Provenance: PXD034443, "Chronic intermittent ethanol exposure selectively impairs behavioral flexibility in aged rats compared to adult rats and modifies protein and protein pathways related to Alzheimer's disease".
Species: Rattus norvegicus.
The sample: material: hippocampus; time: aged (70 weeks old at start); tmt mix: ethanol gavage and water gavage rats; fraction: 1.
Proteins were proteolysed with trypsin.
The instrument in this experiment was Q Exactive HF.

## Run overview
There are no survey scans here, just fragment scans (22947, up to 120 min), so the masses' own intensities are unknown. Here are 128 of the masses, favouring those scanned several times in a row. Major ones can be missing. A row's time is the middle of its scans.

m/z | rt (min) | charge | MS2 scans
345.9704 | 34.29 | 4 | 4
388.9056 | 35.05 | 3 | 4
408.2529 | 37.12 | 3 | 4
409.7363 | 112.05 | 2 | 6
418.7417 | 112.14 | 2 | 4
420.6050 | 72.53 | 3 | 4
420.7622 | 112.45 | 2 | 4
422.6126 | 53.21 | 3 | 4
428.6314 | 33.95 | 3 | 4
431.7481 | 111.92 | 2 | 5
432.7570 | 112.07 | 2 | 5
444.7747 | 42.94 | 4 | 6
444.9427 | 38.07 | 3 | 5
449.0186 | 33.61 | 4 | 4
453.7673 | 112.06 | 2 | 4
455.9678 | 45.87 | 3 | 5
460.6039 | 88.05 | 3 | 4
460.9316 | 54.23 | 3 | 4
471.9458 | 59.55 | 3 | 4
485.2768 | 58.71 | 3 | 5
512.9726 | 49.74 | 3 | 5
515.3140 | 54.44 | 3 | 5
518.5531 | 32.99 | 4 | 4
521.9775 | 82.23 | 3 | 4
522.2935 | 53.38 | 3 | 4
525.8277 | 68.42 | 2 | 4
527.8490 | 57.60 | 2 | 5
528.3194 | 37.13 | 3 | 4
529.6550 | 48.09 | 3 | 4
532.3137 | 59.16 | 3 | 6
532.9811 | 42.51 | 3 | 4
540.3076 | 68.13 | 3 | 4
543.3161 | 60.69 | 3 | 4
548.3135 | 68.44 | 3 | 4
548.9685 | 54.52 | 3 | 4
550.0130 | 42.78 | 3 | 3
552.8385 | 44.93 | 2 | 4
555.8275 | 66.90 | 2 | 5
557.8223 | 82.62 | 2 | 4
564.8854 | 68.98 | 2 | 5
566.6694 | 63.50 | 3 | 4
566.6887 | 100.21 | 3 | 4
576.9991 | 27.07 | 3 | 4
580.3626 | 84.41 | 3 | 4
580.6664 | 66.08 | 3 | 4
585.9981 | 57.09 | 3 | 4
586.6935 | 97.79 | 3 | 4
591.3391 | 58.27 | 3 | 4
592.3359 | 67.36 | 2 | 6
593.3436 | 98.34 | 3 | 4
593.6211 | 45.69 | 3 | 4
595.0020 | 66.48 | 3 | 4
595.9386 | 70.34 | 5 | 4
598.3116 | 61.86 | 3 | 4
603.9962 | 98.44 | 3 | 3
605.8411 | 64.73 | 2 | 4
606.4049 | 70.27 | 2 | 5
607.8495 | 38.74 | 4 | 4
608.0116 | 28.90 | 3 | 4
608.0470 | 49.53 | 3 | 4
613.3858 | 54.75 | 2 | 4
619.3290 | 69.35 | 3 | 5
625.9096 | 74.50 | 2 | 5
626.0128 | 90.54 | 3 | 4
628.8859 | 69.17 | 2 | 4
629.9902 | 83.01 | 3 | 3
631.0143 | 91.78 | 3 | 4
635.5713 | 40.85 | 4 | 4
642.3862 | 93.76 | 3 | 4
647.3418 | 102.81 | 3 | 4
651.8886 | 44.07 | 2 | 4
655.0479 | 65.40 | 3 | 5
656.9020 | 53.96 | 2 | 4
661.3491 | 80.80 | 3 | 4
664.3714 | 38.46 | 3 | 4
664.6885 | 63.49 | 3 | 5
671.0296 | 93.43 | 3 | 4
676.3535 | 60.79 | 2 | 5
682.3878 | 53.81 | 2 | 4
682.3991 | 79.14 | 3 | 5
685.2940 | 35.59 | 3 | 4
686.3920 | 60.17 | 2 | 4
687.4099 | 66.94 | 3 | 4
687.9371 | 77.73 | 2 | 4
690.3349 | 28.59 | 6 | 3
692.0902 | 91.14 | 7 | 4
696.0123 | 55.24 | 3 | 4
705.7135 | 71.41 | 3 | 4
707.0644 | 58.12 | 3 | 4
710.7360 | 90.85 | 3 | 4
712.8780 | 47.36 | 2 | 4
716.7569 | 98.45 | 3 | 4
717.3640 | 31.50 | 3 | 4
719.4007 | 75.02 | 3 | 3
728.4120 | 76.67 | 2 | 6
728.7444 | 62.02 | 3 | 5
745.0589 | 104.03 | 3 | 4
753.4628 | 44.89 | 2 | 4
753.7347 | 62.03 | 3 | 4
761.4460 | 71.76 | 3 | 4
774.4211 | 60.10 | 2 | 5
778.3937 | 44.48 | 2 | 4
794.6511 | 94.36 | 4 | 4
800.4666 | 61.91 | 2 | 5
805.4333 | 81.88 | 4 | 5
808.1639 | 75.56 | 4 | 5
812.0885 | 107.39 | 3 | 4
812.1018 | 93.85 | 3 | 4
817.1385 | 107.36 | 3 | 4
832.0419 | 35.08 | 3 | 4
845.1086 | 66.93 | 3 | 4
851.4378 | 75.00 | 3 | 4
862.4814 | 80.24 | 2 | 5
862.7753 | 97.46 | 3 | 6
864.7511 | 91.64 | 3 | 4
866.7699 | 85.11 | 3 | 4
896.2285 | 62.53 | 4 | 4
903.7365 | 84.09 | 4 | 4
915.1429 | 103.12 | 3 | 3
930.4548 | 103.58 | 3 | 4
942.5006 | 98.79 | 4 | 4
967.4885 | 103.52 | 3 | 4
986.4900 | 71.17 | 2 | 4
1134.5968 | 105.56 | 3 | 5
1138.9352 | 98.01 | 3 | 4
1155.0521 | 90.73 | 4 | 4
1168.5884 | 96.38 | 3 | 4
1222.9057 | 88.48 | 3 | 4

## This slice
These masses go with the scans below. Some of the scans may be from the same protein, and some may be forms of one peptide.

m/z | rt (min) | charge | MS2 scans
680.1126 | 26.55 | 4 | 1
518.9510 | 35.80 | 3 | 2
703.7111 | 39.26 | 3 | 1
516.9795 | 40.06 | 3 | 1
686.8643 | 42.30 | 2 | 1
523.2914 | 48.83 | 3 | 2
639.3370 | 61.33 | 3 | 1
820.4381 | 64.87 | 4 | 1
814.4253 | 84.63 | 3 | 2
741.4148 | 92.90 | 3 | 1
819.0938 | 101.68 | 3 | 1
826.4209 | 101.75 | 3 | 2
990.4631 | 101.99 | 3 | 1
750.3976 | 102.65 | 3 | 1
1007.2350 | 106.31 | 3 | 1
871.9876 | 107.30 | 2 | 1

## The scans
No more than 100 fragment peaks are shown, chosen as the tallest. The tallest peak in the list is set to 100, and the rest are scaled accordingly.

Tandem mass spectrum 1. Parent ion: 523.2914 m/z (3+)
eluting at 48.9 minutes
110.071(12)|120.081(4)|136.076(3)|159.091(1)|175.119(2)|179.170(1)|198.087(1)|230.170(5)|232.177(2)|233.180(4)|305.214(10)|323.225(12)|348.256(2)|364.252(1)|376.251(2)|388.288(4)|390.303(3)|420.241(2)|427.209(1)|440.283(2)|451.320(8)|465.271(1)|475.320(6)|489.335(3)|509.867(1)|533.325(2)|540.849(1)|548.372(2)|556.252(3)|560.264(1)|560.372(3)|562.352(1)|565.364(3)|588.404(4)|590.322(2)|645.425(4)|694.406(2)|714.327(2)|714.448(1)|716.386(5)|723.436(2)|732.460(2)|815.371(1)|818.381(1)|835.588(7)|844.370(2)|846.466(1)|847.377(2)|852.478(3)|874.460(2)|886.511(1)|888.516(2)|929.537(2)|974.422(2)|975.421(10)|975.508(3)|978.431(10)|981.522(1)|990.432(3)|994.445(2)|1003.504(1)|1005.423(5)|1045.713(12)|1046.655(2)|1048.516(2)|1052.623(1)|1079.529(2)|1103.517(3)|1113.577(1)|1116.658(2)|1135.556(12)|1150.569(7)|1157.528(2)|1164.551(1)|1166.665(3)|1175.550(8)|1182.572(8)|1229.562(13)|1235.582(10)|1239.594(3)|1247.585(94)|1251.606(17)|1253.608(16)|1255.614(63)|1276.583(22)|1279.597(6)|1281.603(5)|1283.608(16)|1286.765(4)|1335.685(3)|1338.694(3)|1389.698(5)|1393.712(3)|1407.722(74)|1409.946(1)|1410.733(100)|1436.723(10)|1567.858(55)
Peak identities:
451.320	y(1)
565.364	y(3)
716.386	y(4)
1079.529	y(7)
1150.569	y(8)
489.335	b(2)
560.372	b(3)
723.436	b(4)
852.478	b(5)
1003.504	b(6)
390.303	a(1)
975.508	a(6)
1567.858	p
136.076	Y immonium
305.214	tag ion
What it could be:
1) [+304.2071]-IAAYEEGGK[+304.2071] plus a sodium ion in place of a proton (+21.982 Da), site not determined | low
From: 1-phosphatidylinositol 4,5-bisphosphate phosphodiesterase beta-1 (Plcb1, P10687), if the peptide is right

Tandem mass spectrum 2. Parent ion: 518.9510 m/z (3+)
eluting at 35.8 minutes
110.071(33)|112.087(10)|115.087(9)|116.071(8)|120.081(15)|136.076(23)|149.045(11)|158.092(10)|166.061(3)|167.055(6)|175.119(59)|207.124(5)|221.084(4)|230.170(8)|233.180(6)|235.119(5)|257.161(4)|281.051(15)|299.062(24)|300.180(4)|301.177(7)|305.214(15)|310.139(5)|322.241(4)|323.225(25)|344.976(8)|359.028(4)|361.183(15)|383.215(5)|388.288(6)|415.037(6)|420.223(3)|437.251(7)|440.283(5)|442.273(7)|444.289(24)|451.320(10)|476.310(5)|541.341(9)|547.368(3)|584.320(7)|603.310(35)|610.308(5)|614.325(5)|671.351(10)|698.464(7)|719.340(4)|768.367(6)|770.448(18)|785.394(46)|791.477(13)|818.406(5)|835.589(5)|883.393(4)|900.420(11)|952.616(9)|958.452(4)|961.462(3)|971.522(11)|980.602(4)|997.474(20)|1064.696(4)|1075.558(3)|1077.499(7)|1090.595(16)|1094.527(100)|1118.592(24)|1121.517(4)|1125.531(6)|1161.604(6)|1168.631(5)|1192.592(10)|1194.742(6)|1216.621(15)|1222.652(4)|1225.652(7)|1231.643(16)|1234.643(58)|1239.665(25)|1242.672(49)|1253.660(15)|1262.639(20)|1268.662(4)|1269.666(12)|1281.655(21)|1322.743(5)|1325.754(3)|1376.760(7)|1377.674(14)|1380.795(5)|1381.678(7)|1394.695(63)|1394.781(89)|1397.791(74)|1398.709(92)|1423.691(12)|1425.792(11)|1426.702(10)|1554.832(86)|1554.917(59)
Peak identities:
175.119	y(1)
437.251	y(3)
584.320	y(4)
671.351	y(5)
785.394	y(6)
900.420	y(7)
997.474	y(8)
1094.527	y(9)
770.448	b(4)
971.522	b(6)
1118.592	b(7)
1281.655	b(8)
158.092	y(1)-NH3
257.161	y(2)-NH3
420.223	y(3)-NH3
768.367	y(6)-NH3
883.393	y(7)-NH3
1077.499	y(9)-NH3
541.341	b(2)-NH3
1090.595	a(7)
1253.660	a(8)
1554.832	p
310.139	PPD internal
112.087	R-NH3 immonium
120.081	F immonium
136.076	Y immonium
305.214	tag ion
What it could be:
1) [+304.2071]-RPPDNSFYVR | high
From: Ubiquitin-conjugating enzyme E2 W (Ube2w, B5DEI4)

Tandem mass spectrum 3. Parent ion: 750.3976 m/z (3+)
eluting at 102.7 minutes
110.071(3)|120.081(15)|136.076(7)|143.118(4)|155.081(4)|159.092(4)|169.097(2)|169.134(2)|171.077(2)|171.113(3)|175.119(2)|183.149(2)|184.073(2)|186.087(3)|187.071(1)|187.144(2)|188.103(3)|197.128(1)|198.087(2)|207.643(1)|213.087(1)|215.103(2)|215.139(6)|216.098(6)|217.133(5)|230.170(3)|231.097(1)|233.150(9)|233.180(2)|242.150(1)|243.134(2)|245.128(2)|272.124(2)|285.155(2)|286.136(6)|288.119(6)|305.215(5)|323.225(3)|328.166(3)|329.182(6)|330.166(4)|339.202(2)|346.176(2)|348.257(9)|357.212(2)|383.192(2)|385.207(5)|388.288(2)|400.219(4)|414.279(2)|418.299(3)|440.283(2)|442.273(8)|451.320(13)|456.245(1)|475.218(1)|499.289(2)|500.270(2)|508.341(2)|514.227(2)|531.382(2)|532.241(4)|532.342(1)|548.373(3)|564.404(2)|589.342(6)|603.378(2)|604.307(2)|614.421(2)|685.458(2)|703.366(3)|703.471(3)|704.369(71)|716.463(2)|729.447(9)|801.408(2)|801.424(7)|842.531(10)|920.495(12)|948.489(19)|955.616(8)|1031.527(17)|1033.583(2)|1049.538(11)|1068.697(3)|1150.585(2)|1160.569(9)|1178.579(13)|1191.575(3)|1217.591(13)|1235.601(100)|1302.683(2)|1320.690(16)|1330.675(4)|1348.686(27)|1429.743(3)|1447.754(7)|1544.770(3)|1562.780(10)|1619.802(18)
Peak identities:
233.150	y(2)
442.273	b(1)
589.342	b(2)
704.369	b(3)
801.424	b(4)
948.489	b(5)
1049.538	b(6)
1178.579	b(7)
1235.601	b(8)
1348.686	b(9)
1447.754	b(10)
1562.780	b(11)
1619.802	b(12)
215.139	y(2)-H2O
329.182	y(3)-H2O
330.166	y(3)-NH3
400.219	y(4)-H2O
499.289	y(5)-H2O
500.270	y(5)-NH3
1031.527	b(6)-H2O
1160.569	b(7)-H2O
1217.591	b(8)-H2O
1330.675	b(9)-H2O
1429.743	b(10)-H2O
1544.770	b(11)-H2O
414.279	a(1)
920.495	a(5)
1150.585	a(7)
1320.690	a(9)
143.118	GI-CO internal
171.113	GI internal
186.087	AN internal
187.071	EG internal
188.103	NT-CO internal
198.087	NT-H2O internal
213.087	DP internal
215.103	VD internal
216.098	NT internal
217.133	PF-CO internal
231.097	TE internal
245.128	PF internal
272.124	VDG internal
285.155	VAN internal
288.119	TEG internal
328.166	PFT-H2O internal
346.176	PFT internal
385.207	GIVD internal
475.218	PFTE internal
532.241	PFTEG internal
110.071	H immonium
120.081	F immonium
305.215	tag ion
What it could be:
1) [+304.2071]-HFDPFTEGIVDGIVANTL | high
From: 1-phosphatidylinositol 4,5-bisphosphate phosphodiesterase beta-1 (Plcb1, P10687)

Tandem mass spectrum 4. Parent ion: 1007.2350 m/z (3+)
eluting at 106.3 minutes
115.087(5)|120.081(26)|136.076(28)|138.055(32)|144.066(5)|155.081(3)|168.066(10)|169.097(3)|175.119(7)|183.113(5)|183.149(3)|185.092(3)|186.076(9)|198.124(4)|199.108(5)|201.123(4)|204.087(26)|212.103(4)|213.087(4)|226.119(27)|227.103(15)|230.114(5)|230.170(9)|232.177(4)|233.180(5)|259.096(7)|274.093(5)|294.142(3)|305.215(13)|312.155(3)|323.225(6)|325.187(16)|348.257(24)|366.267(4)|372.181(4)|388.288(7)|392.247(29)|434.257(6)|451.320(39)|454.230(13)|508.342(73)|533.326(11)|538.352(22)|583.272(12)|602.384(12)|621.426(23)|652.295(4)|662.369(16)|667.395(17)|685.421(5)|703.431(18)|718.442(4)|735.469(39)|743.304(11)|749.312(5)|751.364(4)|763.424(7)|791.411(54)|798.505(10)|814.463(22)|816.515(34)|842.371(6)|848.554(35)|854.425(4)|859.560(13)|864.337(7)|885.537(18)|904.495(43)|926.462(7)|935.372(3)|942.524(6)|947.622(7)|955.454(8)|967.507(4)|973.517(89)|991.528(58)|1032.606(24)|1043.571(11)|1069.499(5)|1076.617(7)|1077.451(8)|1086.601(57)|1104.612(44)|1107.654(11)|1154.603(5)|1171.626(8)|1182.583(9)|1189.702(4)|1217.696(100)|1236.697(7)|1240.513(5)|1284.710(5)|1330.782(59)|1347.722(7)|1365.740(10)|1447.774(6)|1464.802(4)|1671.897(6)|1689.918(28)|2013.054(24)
Peak identities:
451.320	y(1)
508.342	y(2)
621.426	y(3)
735.469	y(4)
848.554	y(5)
947.622	y(6)
1107.654	y(7)
1236.697	y(8)
1365.740	y(9)
1464.802	y(10)
1689.918	y(12)
434.257	b(1)
533.326	b(2)
662.369	b(3)
791.411	b(4)
904.495	b(5)
991.528	b(6)
1104.612	b(7)
1217.696	b(8)
1330.782	b(9)
718.442	y(4)-NH3
1347.722	y(9)-H2O
1447.774	y(10)-NH3
1671.897	y(12)-H2O
1284.710	y(20)-H2O++
973.517	b(6)-H2O
1086.601	b(7)-H2O
1076.617	a(7)
1189.702	a(8)
183.113	IS-H2O internal
198.124	PQ-CO internal
201.123	IS internal
226.119	PQ internal
325.187	PQV internal
454.230	PQVE internal
583.272	PQVEE internal
743.304	PQVEEC[+57.0215] internal
305.215	tag ion
What it could be:
1) [+304.2071]-EVEEISLLLPQVEEC[+57.0215]VLNLGK[+304.2071] | high
From: Nucleolar protein 56 (Nop56, F7FCF9)

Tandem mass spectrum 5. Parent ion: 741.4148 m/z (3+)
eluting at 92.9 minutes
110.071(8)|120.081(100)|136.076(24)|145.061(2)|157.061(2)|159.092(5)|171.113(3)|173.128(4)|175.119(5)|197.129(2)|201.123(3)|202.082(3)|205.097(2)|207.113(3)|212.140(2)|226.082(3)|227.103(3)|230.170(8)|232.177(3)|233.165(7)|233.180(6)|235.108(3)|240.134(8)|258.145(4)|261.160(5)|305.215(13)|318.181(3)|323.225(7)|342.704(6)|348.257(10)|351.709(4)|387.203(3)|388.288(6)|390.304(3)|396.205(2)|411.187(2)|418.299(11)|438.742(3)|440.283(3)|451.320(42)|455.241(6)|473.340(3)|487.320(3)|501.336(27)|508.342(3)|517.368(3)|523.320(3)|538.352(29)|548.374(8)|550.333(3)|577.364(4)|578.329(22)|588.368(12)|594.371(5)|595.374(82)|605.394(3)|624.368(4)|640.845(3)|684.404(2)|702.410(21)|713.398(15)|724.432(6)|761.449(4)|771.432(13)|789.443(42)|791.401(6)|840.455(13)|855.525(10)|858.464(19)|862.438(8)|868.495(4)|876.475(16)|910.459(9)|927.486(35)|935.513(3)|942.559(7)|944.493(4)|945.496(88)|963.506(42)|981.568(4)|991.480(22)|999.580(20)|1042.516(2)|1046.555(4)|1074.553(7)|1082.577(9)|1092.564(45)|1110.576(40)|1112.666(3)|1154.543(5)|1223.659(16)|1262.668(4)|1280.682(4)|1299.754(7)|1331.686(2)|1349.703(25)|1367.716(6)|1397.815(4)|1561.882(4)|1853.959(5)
Peak identities:
451.320	y(1)
538.352	y(2)
595.374	y(3)
855.525	y(5)
942.559	y(6)
999.580	y(7)
1112.666	y(8)
501.336	b(2)
588.368	b(3)
702.410	b(4)
789.443	b(5)
876.475	b(6)
963.506	b(7)
1110.576	b(8)
1223.659	b(9)
1280.682	b(10)
1367.716	b(11)
577.364	y(3)-H2O
724.432	y(4)-H2O
981.568	y(7)-H2O
684.404	b(4)-H2O
771.432	b(5)-H2O
858.464	b(6)-H2O
945.496	b(7)-H2O
1092.564	b(8)-H2O
1262.668	b(10)-H2O
1349.703	b(11)-H2O
473.340	a(2)
761.449	a(5)
935.513	a(7)
1082.577	a(8)
145.061	GS internal
171.113	LG internal
173.128	SL-CO internal
201.123	SL internal
202.082	SN internal
205.097	FG internal
207.113	SF-CO internal
233.165	FL-CO internal
235.108	SF internal
240.134	LGS-H2O internal
258.145	LGS internal
261.160	FL internal
318.181	FLG internal
120.081	F immonium
305.215	tag ion
What it could be:
1) [+304.2071]-PVSNSSSFLGSLFGSK[+304.2071] | high
From: IQ motif and Sec7 domain ArfGEF 2 (Iqsec2, A0A8I6GKX8)

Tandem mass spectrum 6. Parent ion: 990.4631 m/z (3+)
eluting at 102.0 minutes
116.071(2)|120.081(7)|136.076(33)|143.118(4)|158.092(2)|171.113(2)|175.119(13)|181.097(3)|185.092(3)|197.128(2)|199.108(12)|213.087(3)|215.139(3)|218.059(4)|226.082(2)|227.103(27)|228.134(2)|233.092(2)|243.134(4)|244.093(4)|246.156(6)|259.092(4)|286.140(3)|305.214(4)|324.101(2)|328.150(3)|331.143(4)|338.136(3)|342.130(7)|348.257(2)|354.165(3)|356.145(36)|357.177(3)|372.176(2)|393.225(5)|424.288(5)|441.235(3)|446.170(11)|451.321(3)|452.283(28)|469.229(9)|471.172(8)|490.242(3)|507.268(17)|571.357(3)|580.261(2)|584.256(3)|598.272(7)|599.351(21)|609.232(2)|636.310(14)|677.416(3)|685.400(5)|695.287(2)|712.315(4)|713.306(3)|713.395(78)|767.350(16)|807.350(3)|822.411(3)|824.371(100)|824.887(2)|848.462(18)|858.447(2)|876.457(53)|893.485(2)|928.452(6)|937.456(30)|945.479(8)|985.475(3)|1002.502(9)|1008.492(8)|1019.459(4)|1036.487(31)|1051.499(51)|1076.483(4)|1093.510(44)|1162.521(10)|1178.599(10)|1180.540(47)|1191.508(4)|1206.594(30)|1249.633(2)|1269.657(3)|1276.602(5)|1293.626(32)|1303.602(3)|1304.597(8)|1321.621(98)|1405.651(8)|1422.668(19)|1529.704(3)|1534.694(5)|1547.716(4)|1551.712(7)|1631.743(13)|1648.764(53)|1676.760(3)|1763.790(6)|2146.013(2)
Peak identities:
175.119	y(1)
246.156	y(2)
393.225	y(3)
507.268	y(4)
636.310	y(5)
767.350	y(6)
824.371	y(7)
937.456	y(8)
469.229	y(8)++
1051.499	y(9)
1180.540	y(10)
1293.626	y(11)
1422.668	y(12)
1551.712	y(13)
1648.764	y(14)
824.887	y(14)++
1763.790	y(15)
452.283	b(1)
599.351	b(2)
713.395	b(3)
876.457	b(4)
1036.487	b(5)
1093.510	b(6)
1206.594	b(7)
1321.621	b(8)
1547.716	b(10)
1676.760	b(11)
2146.013	b(15)
158.092	y(1)-NH3
490.242	y(4)-NH3
807.350	y(7)-NH3
1162.521	y(10)-H2O
1276.602	y(11)-NH3
1405.651	y(12)-NH3
1534.694	y(13)-NH3
1631.743	y(14)-NH3
858.447	b(4)-H2O
1019.459	b(5)-NH3
1076.483	b(6)-NH3
1303.602	b(8)-H2O
1304.597	b(8)-NH3
1529.704	b(10)-H2O
424.288	a(1)
571.357	a(2)
685.400	a(3)
848.462	a(4)
1008.492	a(5)
1178.599	a(7)
143.118	GL-CO internal
171.113	GL internal
185.092	DP-CO internal
199.108	PE-CO internal
213.087	DP internal
215.139	EL-CO internal
218.059	C[+57.0215]G internal
226.082	EN-H2O internal
227.103	PE internal
228.134	NL internal
243.134	EL internal
244.093	EN internal
259.092	EE internal
286.140	GLD internal
324.101	YC[+57.0215] internal
331.143	C[+57.0215]GL internal
338.136	PEE-H2O internal
342.130	DPE internal
354.165	EEL-H2O internal
356.145	PEE internal
357.177	LEN internal
372.176	EEL internal
446.170	C[+57.0215]GLD internal
471.172	DPEE internal
598.272	PEELE internal
712.315	PEELEN internal
120.081	F immonium
136.076	Y immonium
305.214	tag ion
What it could be:
1) [+304.2071]-FFNYC[+57.0215]GLDPEELENLGMENFAR | high
From: Protein FAM110B (Fam110b, Q5BJX5)

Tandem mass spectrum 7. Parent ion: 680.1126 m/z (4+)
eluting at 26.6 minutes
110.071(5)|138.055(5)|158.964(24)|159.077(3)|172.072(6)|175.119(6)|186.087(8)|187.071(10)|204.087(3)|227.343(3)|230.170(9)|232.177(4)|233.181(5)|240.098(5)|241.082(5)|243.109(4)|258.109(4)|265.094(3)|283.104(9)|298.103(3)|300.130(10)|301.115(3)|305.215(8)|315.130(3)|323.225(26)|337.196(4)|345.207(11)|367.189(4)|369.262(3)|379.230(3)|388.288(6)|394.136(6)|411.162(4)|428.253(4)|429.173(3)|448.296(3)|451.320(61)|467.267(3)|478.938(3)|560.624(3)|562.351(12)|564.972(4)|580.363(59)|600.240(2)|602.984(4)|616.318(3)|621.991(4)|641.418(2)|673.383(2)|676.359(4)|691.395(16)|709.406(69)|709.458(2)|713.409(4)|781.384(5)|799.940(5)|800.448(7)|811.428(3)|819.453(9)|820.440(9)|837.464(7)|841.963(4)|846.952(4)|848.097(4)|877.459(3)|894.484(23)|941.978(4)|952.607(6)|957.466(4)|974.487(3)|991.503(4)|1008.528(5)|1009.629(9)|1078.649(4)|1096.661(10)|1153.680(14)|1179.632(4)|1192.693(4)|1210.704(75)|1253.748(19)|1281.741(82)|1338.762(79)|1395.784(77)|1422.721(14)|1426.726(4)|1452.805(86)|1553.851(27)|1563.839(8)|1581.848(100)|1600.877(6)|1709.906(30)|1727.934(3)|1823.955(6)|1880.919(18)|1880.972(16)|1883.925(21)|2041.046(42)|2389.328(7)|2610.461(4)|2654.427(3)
Peak identities:
451.320	y(1)
580.363	y(2)
709.406	y(3)
837.464	y(4)
894.484	y(5)
1008.528	y(6)
369.262	b(1)++
448.296	b(3)++
952.607	b(4)
1009.629	b(5)
1096.661	b(6)
1153.680	b(7)
1210.704	b(8)
1281.741	b(9)
1338.762	b(10)
1395.784	b(11)
1452.805	b(12)
1581.848	b(13)
1709.906	b(14)
1823.955	b(15)
1880.972	b(16)
562.351	y(2)-H2O
691.395	y(3)-H2O
819.453	y(4)-H2O
820.440	y(4)-NH3
877.459	y(5)-NH3
991.503	y(6)-NH3
1078.649	b(6)-H2O
1192.693	b(8)-H2O
1563.839	b(13)-H2O
1253.748	a(9)
1553.851	a(13)
159.077	SA internal
172.072	NG internal
186.087	GQ internal
187.071	GE internal
240.098	EQ-H2O internal
243.109	QN internal
258.109	EQ internal
300.130	QNG internal
301.115	GGGE internal
315.130	GEQ internal
429.173	GEQN internal
305.215	tag ion
What it could be:
1) [+304.2071]-K[+304.2071]SAGGSGGAGGGEQNGQEEK[+304.2071] | high
From: Mothers against decapentaplegic homolog 2 (Smad2, O70436)

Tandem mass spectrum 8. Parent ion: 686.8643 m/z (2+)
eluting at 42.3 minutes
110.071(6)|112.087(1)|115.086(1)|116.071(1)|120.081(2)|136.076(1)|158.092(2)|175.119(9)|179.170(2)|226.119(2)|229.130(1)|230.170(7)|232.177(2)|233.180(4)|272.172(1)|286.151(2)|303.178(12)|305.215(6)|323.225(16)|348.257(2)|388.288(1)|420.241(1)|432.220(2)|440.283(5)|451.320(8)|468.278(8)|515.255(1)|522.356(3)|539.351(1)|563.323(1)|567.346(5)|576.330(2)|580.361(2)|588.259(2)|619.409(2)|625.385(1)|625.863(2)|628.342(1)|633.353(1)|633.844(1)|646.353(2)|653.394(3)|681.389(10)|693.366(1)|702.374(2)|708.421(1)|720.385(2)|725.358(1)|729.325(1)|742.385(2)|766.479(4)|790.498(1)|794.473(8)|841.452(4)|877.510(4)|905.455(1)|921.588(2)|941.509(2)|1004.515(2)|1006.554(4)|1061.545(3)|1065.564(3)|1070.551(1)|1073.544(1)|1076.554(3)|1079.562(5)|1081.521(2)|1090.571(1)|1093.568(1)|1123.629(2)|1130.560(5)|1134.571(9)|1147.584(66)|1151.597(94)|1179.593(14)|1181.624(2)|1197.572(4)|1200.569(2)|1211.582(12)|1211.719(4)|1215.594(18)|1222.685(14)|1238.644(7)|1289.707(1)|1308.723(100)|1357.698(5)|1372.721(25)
Peak identities:
175.119	y(1)
303.178	y(2)
432.220	y(3)
905.455	y(7)
468.278	b(1)
567.346	b(2)
681.389	b(3)
794.473	b(4)
941.509	b(5)
1070.551	b(6)
158.092	y(1)-NH3
286.151	y(2)-NH3
515.255	y(4)-CH4SO
628.342	y(5)-CH4SO
742.385	y(6)-CH4SO
841.452	y(7)-CH4SO
877.510	b(5)-CH4SO
1006.554	b(6)-CH4SO
440.283	a(1)
539.351	a(2)
653.394	a(3)
766.479	a(4)
1372.721	p
112.087	R-NH3 immonium
136.076	Y immonium
305.215	tag ion
What it could be:
1) [+304.2071]-YVNLM[+15.9949]EQR | fairly high
From: 1-phosphatidylinositol 4,5-bisphosphate phosphodiesterase beta-1 (Plcb1, P10687)

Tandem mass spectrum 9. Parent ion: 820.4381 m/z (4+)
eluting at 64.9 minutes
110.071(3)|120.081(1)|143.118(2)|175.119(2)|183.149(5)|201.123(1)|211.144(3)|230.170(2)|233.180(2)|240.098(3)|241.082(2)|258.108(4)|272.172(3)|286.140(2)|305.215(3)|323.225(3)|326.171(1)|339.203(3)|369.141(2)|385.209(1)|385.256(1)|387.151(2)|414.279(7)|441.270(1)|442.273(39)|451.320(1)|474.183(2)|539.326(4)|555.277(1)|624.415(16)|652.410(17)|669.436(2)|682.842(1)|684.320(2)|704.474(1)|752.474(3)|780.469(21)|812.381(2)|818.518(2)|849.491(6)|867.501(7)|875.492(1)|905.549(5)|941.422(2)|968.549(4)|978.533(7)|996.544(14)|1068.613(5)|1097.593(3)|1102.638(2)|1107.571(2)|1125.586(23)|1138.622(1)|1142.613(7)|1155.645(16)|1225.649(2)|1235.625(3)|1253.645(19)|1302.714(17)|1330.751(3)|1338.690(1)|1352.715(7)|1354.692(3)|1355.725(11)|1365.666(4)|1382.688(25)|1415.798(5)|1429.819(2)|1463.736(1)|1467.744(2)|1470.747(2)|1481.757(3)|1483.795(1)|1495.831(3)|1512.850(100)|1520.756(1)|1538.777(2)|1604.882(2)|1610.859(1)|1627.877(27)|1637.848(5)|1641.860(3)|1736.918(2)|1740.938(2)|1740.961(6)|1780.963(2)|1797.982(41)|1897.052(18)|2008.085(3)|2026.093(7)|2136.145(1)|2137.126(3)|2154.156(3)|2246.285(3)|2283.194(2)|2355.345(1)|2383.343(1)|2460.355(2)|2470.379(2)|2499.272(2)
Peak identities:
175.119	y(1)
272.172	y(2)
704.474	y(3)
818.518	y(4)
905.549	y(5)
1068.613	y(6)
1155.645	y(7)
1302.714	y(8)
1415.798	y(9)
1512.850	y(10)
1627.877	y(11)
1740.961	y(12)
1797.982	y(13)
1897.052	y(14)
2026.093	y(15)
2154.156	y(16)
2283.194	y(17)
2499.272	y(19)
442.273	b(1)
539.326	b(2)
652.410	b(3)
780.469	b(4)
867.501	b(5)
996.544	b(6)
1125.586	b(7)
1253.645	b(8)
1382.688	b(9)
1481.757	b(10)
1538.777	b(11)
1138.622	y(7)-NH3
1495.831	y(10)-NH3
1610.859	y(11)-NH3
1780.963	y(13)-NH3
2008.085	y(15)-H2O
2136.145	y(16)-H2O
2137.126	y(16)-NH3
849.491	b(5)-H2O
978.533	b(6)-H2O
1107.571	b(7)-H2O
1235.625	b(8)-H2O
1365.666	b(9)-NH3
682.842	b(9)-H2O++
1463.736	b(10)-H2O
1520.756	b(11)-H2O
414.279	a(1)
624.415	a(3)
752.474	a(4)
968.549	a(6)
1097.593	a(7)
1225.649	a(8)
1354.692	a(9)
183.149	PL-CO internal
211.144	PL internal
240.098	EQ-H2O internal
258.108	EQ internal
286.140	EVG internal
326.171	IDP internal
339.203	PLQ internal
369.141	EEQ-H2O internal
385.209	VGID internal
387.151	EEQ internal
474.183	QSEE internal
555.277	PLQSE internal
684.320	PLQSEE internal
110.071	H immonium
120.081	F immonium
305.215	tag ion
What it could be:
1) [+304.2071]-HPLQSEEQEVGIDPLFSYSNK[+304.2071]PR | high
From: TBC1 domain family member 5 (Tbc1d5, A0A0G2K712)

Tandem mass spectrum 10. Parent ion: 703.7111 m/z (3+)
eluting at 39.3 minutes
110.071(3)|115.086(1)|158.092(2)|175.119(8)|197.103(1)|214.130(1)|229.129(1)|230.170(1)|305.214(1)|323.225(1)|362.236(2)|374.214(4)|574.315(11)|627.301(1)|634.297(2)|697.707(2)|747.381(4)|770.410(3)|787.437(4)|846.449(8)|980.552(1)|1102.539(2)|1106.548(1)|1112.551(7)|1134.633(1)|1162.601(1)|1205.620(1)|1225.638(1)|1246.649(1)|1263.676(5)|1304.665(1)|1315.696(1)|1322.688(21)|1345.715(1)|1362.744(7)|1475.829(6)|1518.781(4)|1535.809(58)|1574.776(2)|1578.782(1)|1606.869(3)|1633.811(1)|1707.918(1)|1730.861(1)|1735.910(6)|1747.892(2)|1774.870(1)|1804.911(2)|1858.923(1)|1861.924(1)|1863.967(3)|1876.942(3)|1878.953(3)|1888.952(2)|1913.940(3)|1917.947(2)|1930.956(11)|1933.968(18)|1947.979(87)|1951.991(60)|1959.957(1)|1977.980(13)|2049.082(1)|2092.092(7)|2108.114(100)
Peak identities:
175.119	y(1)
374.214	y(3)
634.297	y(5)
747.381	y(6)
846.449	y(7)
1112.551	y(9)
1225.638	y(10)
1322.688	y(11)
1535.809	y(13)
1747.892	y(15)
362.236	b(1)
574.315	b(3)
787.437	b(5)
1134.633	b(8)
1263.676	b(9)
1362.744	b(10)
1475.829	b(11)
1606.869	b(12)
1735.910	b(13)
1863.967	b(14)
158.092	y(1)-NH3
229.129	y(2)-NH3
1304.665	y(11)-H2O
1518.781	y(13)-NH3
1633.811	y(14)-NH3
1730.861	y(15)-NH3
770.410	b(5)-NH3
980.552	b(7)-NH3
1246.649	b(9)-NH3
1345.715	b(10)-NH3
1707.918	a(13)
697.707	p-H2O+++
110.071	H immonium
305.214	tag ion
What it could be:
1) [+304.2071]-GPDGRPLHEVIMEQAR | high
From: Complex I intermediate-associated protein 30, mitochondrial (Ndufaf1, A6HPG9)

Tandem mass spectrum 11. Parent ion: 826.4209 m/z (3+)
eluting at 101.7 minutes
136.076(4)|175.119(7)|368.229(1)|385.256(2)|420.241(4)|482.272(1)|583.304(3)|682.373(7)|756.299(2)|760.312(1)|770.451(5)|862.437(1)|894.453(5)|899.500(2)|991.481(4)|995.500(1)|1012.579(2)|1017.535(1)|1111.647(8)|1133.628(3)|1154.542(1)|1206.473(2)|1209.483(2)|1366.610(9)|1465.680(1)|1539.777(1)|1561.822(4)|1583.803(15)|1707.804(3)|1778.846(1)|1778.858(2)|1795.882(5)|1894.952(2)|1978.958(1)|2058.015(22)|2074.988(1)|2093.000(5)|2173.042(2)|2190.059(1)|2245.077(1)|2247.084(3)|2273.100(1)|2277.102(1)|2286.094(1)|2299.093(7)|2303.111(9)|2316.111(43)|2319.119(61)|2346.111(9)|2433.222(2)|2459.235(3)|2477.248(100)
Peak identities:
175.119	y(1)
385.256	y(3)
770.451	y(7)
899.500	y(8)
1012.579	y(9)
1111.647	y(10)
1583.803	y(14)
1795.882	y(16)
1894.952	y(17)
2058.015	y(18)
420.241	b(1)
583.304	b(2)
682.373	b(3)
894.453	b(5)
995.500	b(6)
1366.610	b(9)
1465.680	b(10)
1707.804	b(12)
1778.846	b(13)
1978.958	b(15)
2093.000	b(16)
2190.059	b(17)
368.229	y(3)-NH3
482.272	y(4)-NH3
1778.858	y(16)-NH3
2074.988	b(16)-H2O
2173.042	b(17)-NH3
2286.094	b(18)-NH3
2477.248	p
136.076	Y immonium
What it could be:
1) [+304.2071]-DYVPDTYADVIEALSNPIR with a sodium ion in place of a proton (+21.982 Da) (unlocalised) | fairly high
From: 1-phosphatidylinositol 4,5-bisphosphate phosphodiesterase beta-1 (Plcb1, P10687)

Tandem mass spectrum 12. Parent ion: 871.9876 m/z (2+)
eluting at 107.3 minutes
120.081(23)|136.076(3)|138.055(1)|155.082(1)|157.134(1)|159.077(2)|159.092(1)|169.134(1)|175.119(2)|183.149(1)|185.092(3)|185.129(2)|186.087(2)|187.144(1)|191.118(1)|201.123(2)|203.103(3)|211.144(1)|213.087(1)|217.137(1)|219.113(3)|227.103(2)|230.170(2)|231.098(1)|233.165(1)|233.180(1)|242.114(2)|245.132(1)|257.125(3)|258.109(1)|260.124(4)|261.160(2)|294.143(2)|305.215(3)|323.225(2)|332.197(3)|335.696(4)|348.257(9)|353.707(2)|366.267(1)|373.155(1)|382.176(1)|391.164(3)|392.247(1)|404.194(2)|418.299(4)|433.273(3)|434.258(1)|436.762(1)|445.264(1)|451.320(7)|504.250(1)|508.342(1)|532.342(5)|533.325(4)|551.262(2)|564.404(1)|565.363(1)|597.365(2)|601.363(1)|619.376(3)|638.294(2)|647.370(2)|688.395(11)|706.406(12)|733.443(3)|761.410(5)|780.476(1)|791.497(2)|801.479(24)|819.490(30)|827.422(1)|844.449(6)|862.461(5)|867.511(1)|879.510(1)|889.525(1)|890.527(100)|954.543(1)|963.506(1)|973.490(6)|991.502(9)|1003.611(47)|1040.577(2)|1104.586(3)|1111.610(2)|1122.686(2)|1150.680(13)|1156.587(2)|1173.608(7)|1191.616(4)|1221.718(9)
Peak identities:
433.273	b(2)
532.342	b(3)
619.376	b(4)
706.406	b(5)
819.490	b(6)
890.527	b(7)
1003.611	b(8)
1150.680	b(9)
1221.718	b(10)
203.103	y(2)-H2O
260.124	y(3)-H2O
391.164	y(4)-H2O
504.250	y(5)-H2O
601.363	b(4)-H2O
688.395	b(5)-H2O
801.479	b(6)-H2O
791.497	a(6)
1122.686	a(9)
157.134	LA-CO internal
159.077	GT internal
185.129	LA internal
191.118	FA-CO internal
201.123	SL internal
217.137	LM-CO internal
219.113	FA internal
233.165	LF-CO internal
245.132	LM internal
261.160	LF internal
332.197	ALF internal
120.081	F immonium
305.215	tag ion
What it could be:
1) [+304.2071]-GAVSSLALFALMGTT | high
From: Microsomal glutathione S-transferase 3 (Mgst3, D4ADS4)

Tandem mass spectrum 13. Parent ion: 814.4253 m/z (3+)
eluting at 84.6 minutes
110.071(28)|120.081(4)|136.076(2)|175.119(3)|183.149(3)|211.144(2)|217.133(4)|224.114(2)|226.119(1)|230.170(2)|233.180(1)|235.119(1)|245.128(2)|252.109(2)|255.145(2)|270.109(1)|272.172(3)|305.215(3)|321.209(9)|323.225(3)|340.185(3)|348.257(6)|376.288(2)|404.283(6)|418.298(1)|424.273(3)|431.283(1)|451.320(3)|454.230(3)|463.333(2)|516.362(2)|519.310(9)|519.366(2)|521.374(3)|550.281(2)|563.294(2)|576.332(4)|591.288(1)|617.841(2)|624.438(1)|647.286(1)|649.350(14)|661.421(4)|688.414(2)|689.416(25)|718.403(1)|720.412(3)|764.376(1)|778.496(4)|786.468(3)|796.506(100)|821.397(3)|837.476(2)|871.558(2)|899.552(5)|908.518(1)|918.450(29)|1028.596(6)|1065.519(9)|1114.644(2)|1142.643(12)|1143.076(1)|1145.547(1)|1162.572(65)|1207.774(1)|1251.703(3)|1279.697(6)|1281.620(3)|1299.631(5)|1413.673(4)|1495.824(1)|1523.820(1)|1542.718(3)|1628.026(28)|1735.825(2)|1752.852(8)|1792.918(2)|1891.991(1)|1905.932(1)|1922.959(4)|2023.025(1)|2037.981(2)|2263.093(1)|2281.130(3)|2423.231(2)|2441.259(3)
Peak identities:
175.119	y(1)
272.172	y(2)
550.281	y(4)
649.350	y(5)
764.376	y(6)
821.397	y(7)
918.450	y(8)
1065.519	y(9)
1162.572	y(10)
1299.631	y(11)
1413.673	y(12)
1542.718	y(13)
1752.852	y(15)
1922.959	y(17)
2037.981	y(18)
404.283	b(1)
519.310	b(2)
576.332	b(3)
689.416	b(4)
786.468	b(5)
899.552	b(6)
1028.596	b(7)
1142.643	b(8)
1279.697	b(9)
1523.820	b(11)
1792.918	b(14)
1891.991	b(15)
2023.025	b(16)
255.145	y(2)-NH3
1145.547	y(10)-NH3
1281.620	y(11)-H2O
1735.825	y(15)-NH3
1905.932	y(17)-NH3
376.288	a(1)
661.421	a(4)
871.558	a(6)
1114.644	a(8)
1251.703	a(9)
1495.824	a(11)
2441.259	p
183.149	LP-CO internal
211.144	LP internal
217.133	PF-CO internal
224.114	NH-CO internal
235.119	HP internal
245.128	PF internal
252.109	NH internal
270.109	PGD internal
340.185	PIE internal
454.230	PIEN internal
591.288	PIENH internal
647.286	PGDVMF internal
110.071	H immonium
120.081	F immonium
305.215	tag ion
What it could be:
1) [+304.2071]-VN[+0.9840]GLPIENHPFPGDVMFPR | high
From: Neural cell adhesion molecule L1-like protein (Chl1, M0RC17)

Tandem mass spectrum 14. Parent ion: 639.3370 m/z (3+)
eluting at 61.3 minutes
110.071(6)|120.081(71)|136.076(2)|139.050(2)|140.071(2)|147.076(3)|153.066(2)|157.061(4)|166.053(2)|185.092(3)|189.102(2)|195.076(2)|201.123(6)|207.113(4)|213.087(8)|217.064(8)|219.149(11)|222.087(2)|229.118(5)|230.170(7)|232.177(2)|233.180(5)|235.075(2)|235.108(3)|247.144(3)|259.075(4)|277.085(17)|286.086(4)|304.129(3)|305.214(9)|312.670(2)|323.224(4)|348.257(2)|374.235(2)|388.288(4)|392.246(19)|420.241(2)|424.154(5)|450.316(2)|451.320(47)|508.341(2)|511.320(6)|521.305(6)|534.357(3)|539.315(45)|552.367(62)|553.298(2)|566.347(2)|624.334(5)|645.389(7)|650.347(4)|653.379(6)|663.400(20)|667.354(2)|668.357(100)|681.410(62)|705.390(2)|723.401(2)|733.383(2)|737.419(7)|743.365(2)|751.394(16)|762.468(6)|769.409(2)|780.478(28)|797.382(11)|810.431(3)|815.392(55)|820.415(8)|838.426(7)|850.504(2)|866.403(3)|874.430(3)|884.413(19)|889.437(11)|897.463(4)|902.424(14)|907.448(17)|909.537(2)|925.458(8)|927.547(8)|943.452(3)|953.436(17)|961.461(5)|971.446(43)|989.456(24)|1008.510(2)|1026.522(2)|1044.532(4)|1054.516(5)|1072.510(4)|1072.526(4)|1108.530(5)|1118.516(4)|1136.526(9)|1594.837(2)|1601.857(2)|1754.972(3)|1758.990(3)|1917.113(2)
Peak identities:
451.320	y(1)
552.367	y(2)
681.410	y(3)
780.478	y(4)
927.547	y(5)
392.246	b(1)
539.315	b(2)
668.357	b(3)
815.392	b(4)
902.424	b(5)
989.456	b(6)
1136.526	b(7)
534.357	y(2)-H2O
663.400	y(3)-H2O
762.468	y(4)-H2O
909.537	y(5)-H2O
521.305	b(2)-H2O
650.347	b(3)-H2O
751.394	b(4)-CH4SO
797.382	b(4)-H2O
838.426	b(5)-CH4SO
884.413	b(5)-H2O
925.458	b(6)-CH4SO
971.446	b(6)-H2O
1072.526	b(7)-CH4SO
1118.516	b(7)-H2O
511.320	a(2)
874.430	a(5)
961.461	a(6)
1108.530	a(7)
201.123	VE-CO internal
207.113	SF-CO internal
217.064	M[+15.9949]S-H2O internal
219.149	FV-CO internal
229.118	VE internal
235.075	M[+15.9949]S internal
235.108	SF internal
247.144	FV internal
259.075	EM[+15.9949]-H2O internal
277.085	EM[+15.9949] internal
424.154	FEM[+15.9949] internal
120.081	F immonium
305.214	tag ion
What it could be:
1) [+304.2071]-SFEM[+15.9949]SSFVETK[+304.2071] | high
From: 1-phosphatidylinositol 4,5-bisphosphate phosphodiesterase beta-1 (Plcb1, P10687)

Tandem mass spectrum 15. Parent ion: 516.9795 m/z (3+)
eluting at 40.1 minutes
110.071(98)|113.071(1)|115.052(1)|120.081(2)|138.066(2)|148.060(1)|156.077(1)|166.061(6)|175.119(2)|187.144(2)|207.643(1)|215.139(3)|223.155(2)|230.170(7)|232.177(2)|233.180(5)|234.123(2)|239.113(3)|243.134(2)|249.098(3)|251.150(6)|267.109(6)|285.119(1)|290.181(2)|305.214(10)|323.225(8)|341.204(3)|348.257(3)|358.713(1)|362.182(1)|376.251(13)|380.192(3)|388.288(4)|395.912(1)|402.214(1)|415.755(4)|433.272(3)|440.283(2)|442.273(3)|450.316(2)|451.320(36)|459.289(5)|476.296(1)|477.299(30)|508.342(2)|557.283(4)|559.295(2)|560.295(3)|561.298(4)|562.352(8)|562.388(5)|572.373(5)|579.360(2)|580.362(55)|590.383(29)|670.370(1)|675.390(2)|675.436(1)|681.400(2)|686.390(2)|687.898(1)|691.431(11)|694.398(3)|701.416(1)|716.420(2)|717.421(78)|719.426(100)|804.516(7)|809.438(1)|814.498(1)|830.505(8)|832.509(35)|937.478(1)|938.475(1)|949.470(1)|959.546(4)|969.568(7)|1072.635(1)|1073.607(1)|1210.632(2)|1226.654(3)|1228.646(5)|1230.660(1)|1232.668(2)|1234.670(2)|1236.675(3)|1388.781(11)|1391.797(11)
Peak identities:
451.320	y(1)
580.362	y(2)
717.421	y(3)
830.505	y(4)
415.755	y(4)++
959.546	y(5)
1072.635	y(6)
376.251	b(1)
477.299	b(2)
590.383	b(3)
719.426	b(4)
832.509	b(5)
969.568	b(6)
562.352	y(2)-H2O
459.289	b(2)-H2O
572.373	b(3)-H2O
701.416	b(4)-H2O
814.498	b(5)-H2O
348.257	a(1)
562.388	a(3)
691.431	a(4)
804.516	a(5)
187.144	TI-CO internal
215.139	TI internal
223.155	IH-CO internal
239.113	HE-CO internal
243.134	IE internal
249.098	HE-H2O internal
251.150	IH internal
267.109	HE internal
362.182	EIH-H2O internal
380.192	EIH internal
110.071	H immonium
305.214	tag ion
What it could be:
1) [+304.2071]-ATIEIHEK[+304.2071] | high
From: Neural cell adhesion molecule L1-like protein (Chl1, M0RC17)

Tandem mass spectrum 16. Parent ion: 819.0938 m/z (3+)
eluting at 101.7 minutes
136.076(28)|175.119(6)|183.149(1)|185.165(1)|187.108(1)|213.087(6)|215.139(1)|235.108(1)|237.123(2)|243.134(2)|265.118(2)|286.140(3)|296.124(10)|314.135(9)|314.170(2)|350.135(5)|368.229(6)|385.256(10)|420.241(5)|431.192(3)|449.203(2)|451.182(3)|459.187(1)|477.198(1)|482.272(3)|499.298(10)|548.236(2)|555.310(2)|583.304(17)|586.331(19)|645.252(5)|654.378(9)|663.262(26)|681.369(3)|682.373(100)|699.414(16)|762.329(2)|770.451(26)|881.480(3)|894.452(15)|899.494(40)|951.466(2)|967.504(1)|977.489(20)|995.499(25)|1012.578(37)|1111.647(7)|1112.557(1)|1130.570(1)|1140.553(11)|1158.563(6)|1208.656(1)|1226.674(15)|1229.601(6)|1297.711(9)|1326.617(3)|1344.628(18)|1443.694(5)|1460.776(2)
Relative to scan 11, the neutral mass is about 21.98 Da lighter. Shared peaks include that scan's b(5), b(6), y(1), y(3), y(7), y(8), y(9) and y(10). Moved by the same mass: that scan's b(9) to 1344.628, b(10) to 1443.694.
Peak identities:
175.119	y(1)
385.256	y(3)
499.298	y(4)
586.331	y(5)
699.414	y(6)
770.451	y(7)
899.494	y(8)
1012.578	y(9)
1111.647	y(10)
1226.674	y(11)
1297.711	y(12)
1460.776	y(13)
420.241	b(1)
583.304	b(2)
682.373	b(3)
894.452	b(5)
995.499	b(6)
1158.563	b(7)
1229.601	b(8)
1344.628	b(9)
1443.694	b(10)
368.229	y(3)-NH3
482.272	y(4)-NH3
881.480	y(8)-H2O
1208.656	y(11)-H2O
977.489	b(6)-H2O
1140.553	b(7)-H2O
1326.617	b(9)-H2O
555.310	a(2)
654.378	a(3)
967.504	a(6)
1130.570	a(7)
213.087	PD internal
215.139	IE-CO internal
235.108	YA internal
237.123	TY-CO internal
243.134	IE internal
265.118	TY internal
286.140	ADV internal
296.124	PDT-H2O internal
314.135	PDT internal
314.170	IEA internal
350.135	YAD internal
449.203	YADV internal
451.182	DTYA internal
477.198	PDTY internal
548.236	PDTYA internal
663.262	PDTYAD internal
136.076	Y immonium
What it could be:
1) [+304.2071]-DYVPDTYADVIEALSNPIR | high
From: 1-phosphatidylinositol 4,5-bisphosphate phosphodiesterase beta-1 (Plcb1, P10687)

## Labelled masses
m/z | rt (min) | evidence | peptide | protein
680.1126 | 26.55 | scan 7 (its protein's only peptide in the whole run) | [+304.2071]-K[+304.2071]SAGGSGGAGGGEQNGQEEK[+304.2071] | Smad2 (rests on one peptide)
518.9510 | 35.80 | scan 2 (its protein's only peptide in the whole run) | [+304.2071]-RPPDNSFYVR | Ube2w (rests on one peptide)
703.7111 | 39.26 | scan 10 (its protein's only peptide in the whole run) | [+304.2071]-GPDGRPLHEVIMEQAR | Ndufaf1 (rests on one peptide)
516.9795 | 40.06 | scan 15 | [+304.2071]-ATIEIHEK[+304.2071] | Chl1
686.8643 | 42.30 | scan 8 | [+304.2071]-YVNLM[+15.9949]EQR | Plcb1
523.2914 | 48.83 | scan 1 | [+304.2071]-IAAYEEGGK[+304.2071] + a sodium ion in place of a proton (+21.982 Da) (site open) (only a guess) | Plcb1, if the peptide is right
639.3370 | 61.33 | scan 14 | [+304.2071]-SFEM[+15.9949]SSFVETK[+304.2071] | Plcb1
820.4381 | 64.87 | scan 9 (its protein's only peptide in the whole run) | [+304.2071]-HPLQSEEQEVGIDPLFSYSNK[+304.2071]PR | Tbc1d5 (rests on one peptide)
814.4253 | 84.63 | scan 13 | [+304.2071]-VN[+0.9840]GLPIENHPFPGDVMFPR | Chl1
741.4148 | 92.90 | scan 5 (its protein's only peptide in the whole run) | [+304.2071]-PVSNSSSFLGSLFGSK[+304.2071] | Iqsec2 (rests on one peptide)
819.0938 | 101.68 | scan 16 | [+304.2071]-DYVPDTYADVIEALSNPIR | Plcb1
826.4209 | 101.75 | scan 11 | [+304.2071]-DYVPDTYADVIEALSNPIR, carrying a sodium ion in place of a proton (+21.982 Da) at an undetermined site | Plcb1
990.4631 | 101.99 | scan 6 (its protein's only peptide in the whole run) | [+304.2071]-FFNYC[+57.0215]GLDPEELENLGMENFAR | Fam110b (rests on one peptide)
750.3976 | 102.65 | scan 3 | [+304.2071]-HFDPFTEGIVDGIVANTL | Plcb1
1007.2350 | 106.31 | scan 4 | [+304.2071]-EVEEISLLLPQVEEC[+57.0215]VLNLGK[+304.2071] | Nop56
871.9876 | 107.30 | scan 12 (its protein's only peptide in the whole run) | [+304.2071]-GAVSSLALFALMGTT | Mgst3 (rests on one peptide)

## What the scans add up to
- Scans 3, 8, 11, 14 and 16: 4 peptides of 1-phosphatidylinositol 4,5-bisphosphate phosphodiesterase beta-1 (Plcb1, P10687). These scans cover residues 564-574, 661-678 and 797-823 of its 1216 residues. Scan 1 may belong here too.
- Scans 13 and 15: 2 peptides of Neural cell adhesion molecule L1-like protein (Chl1, M0RC17). These scans cover residues 301-308 and 381-399 of its 1224 residues.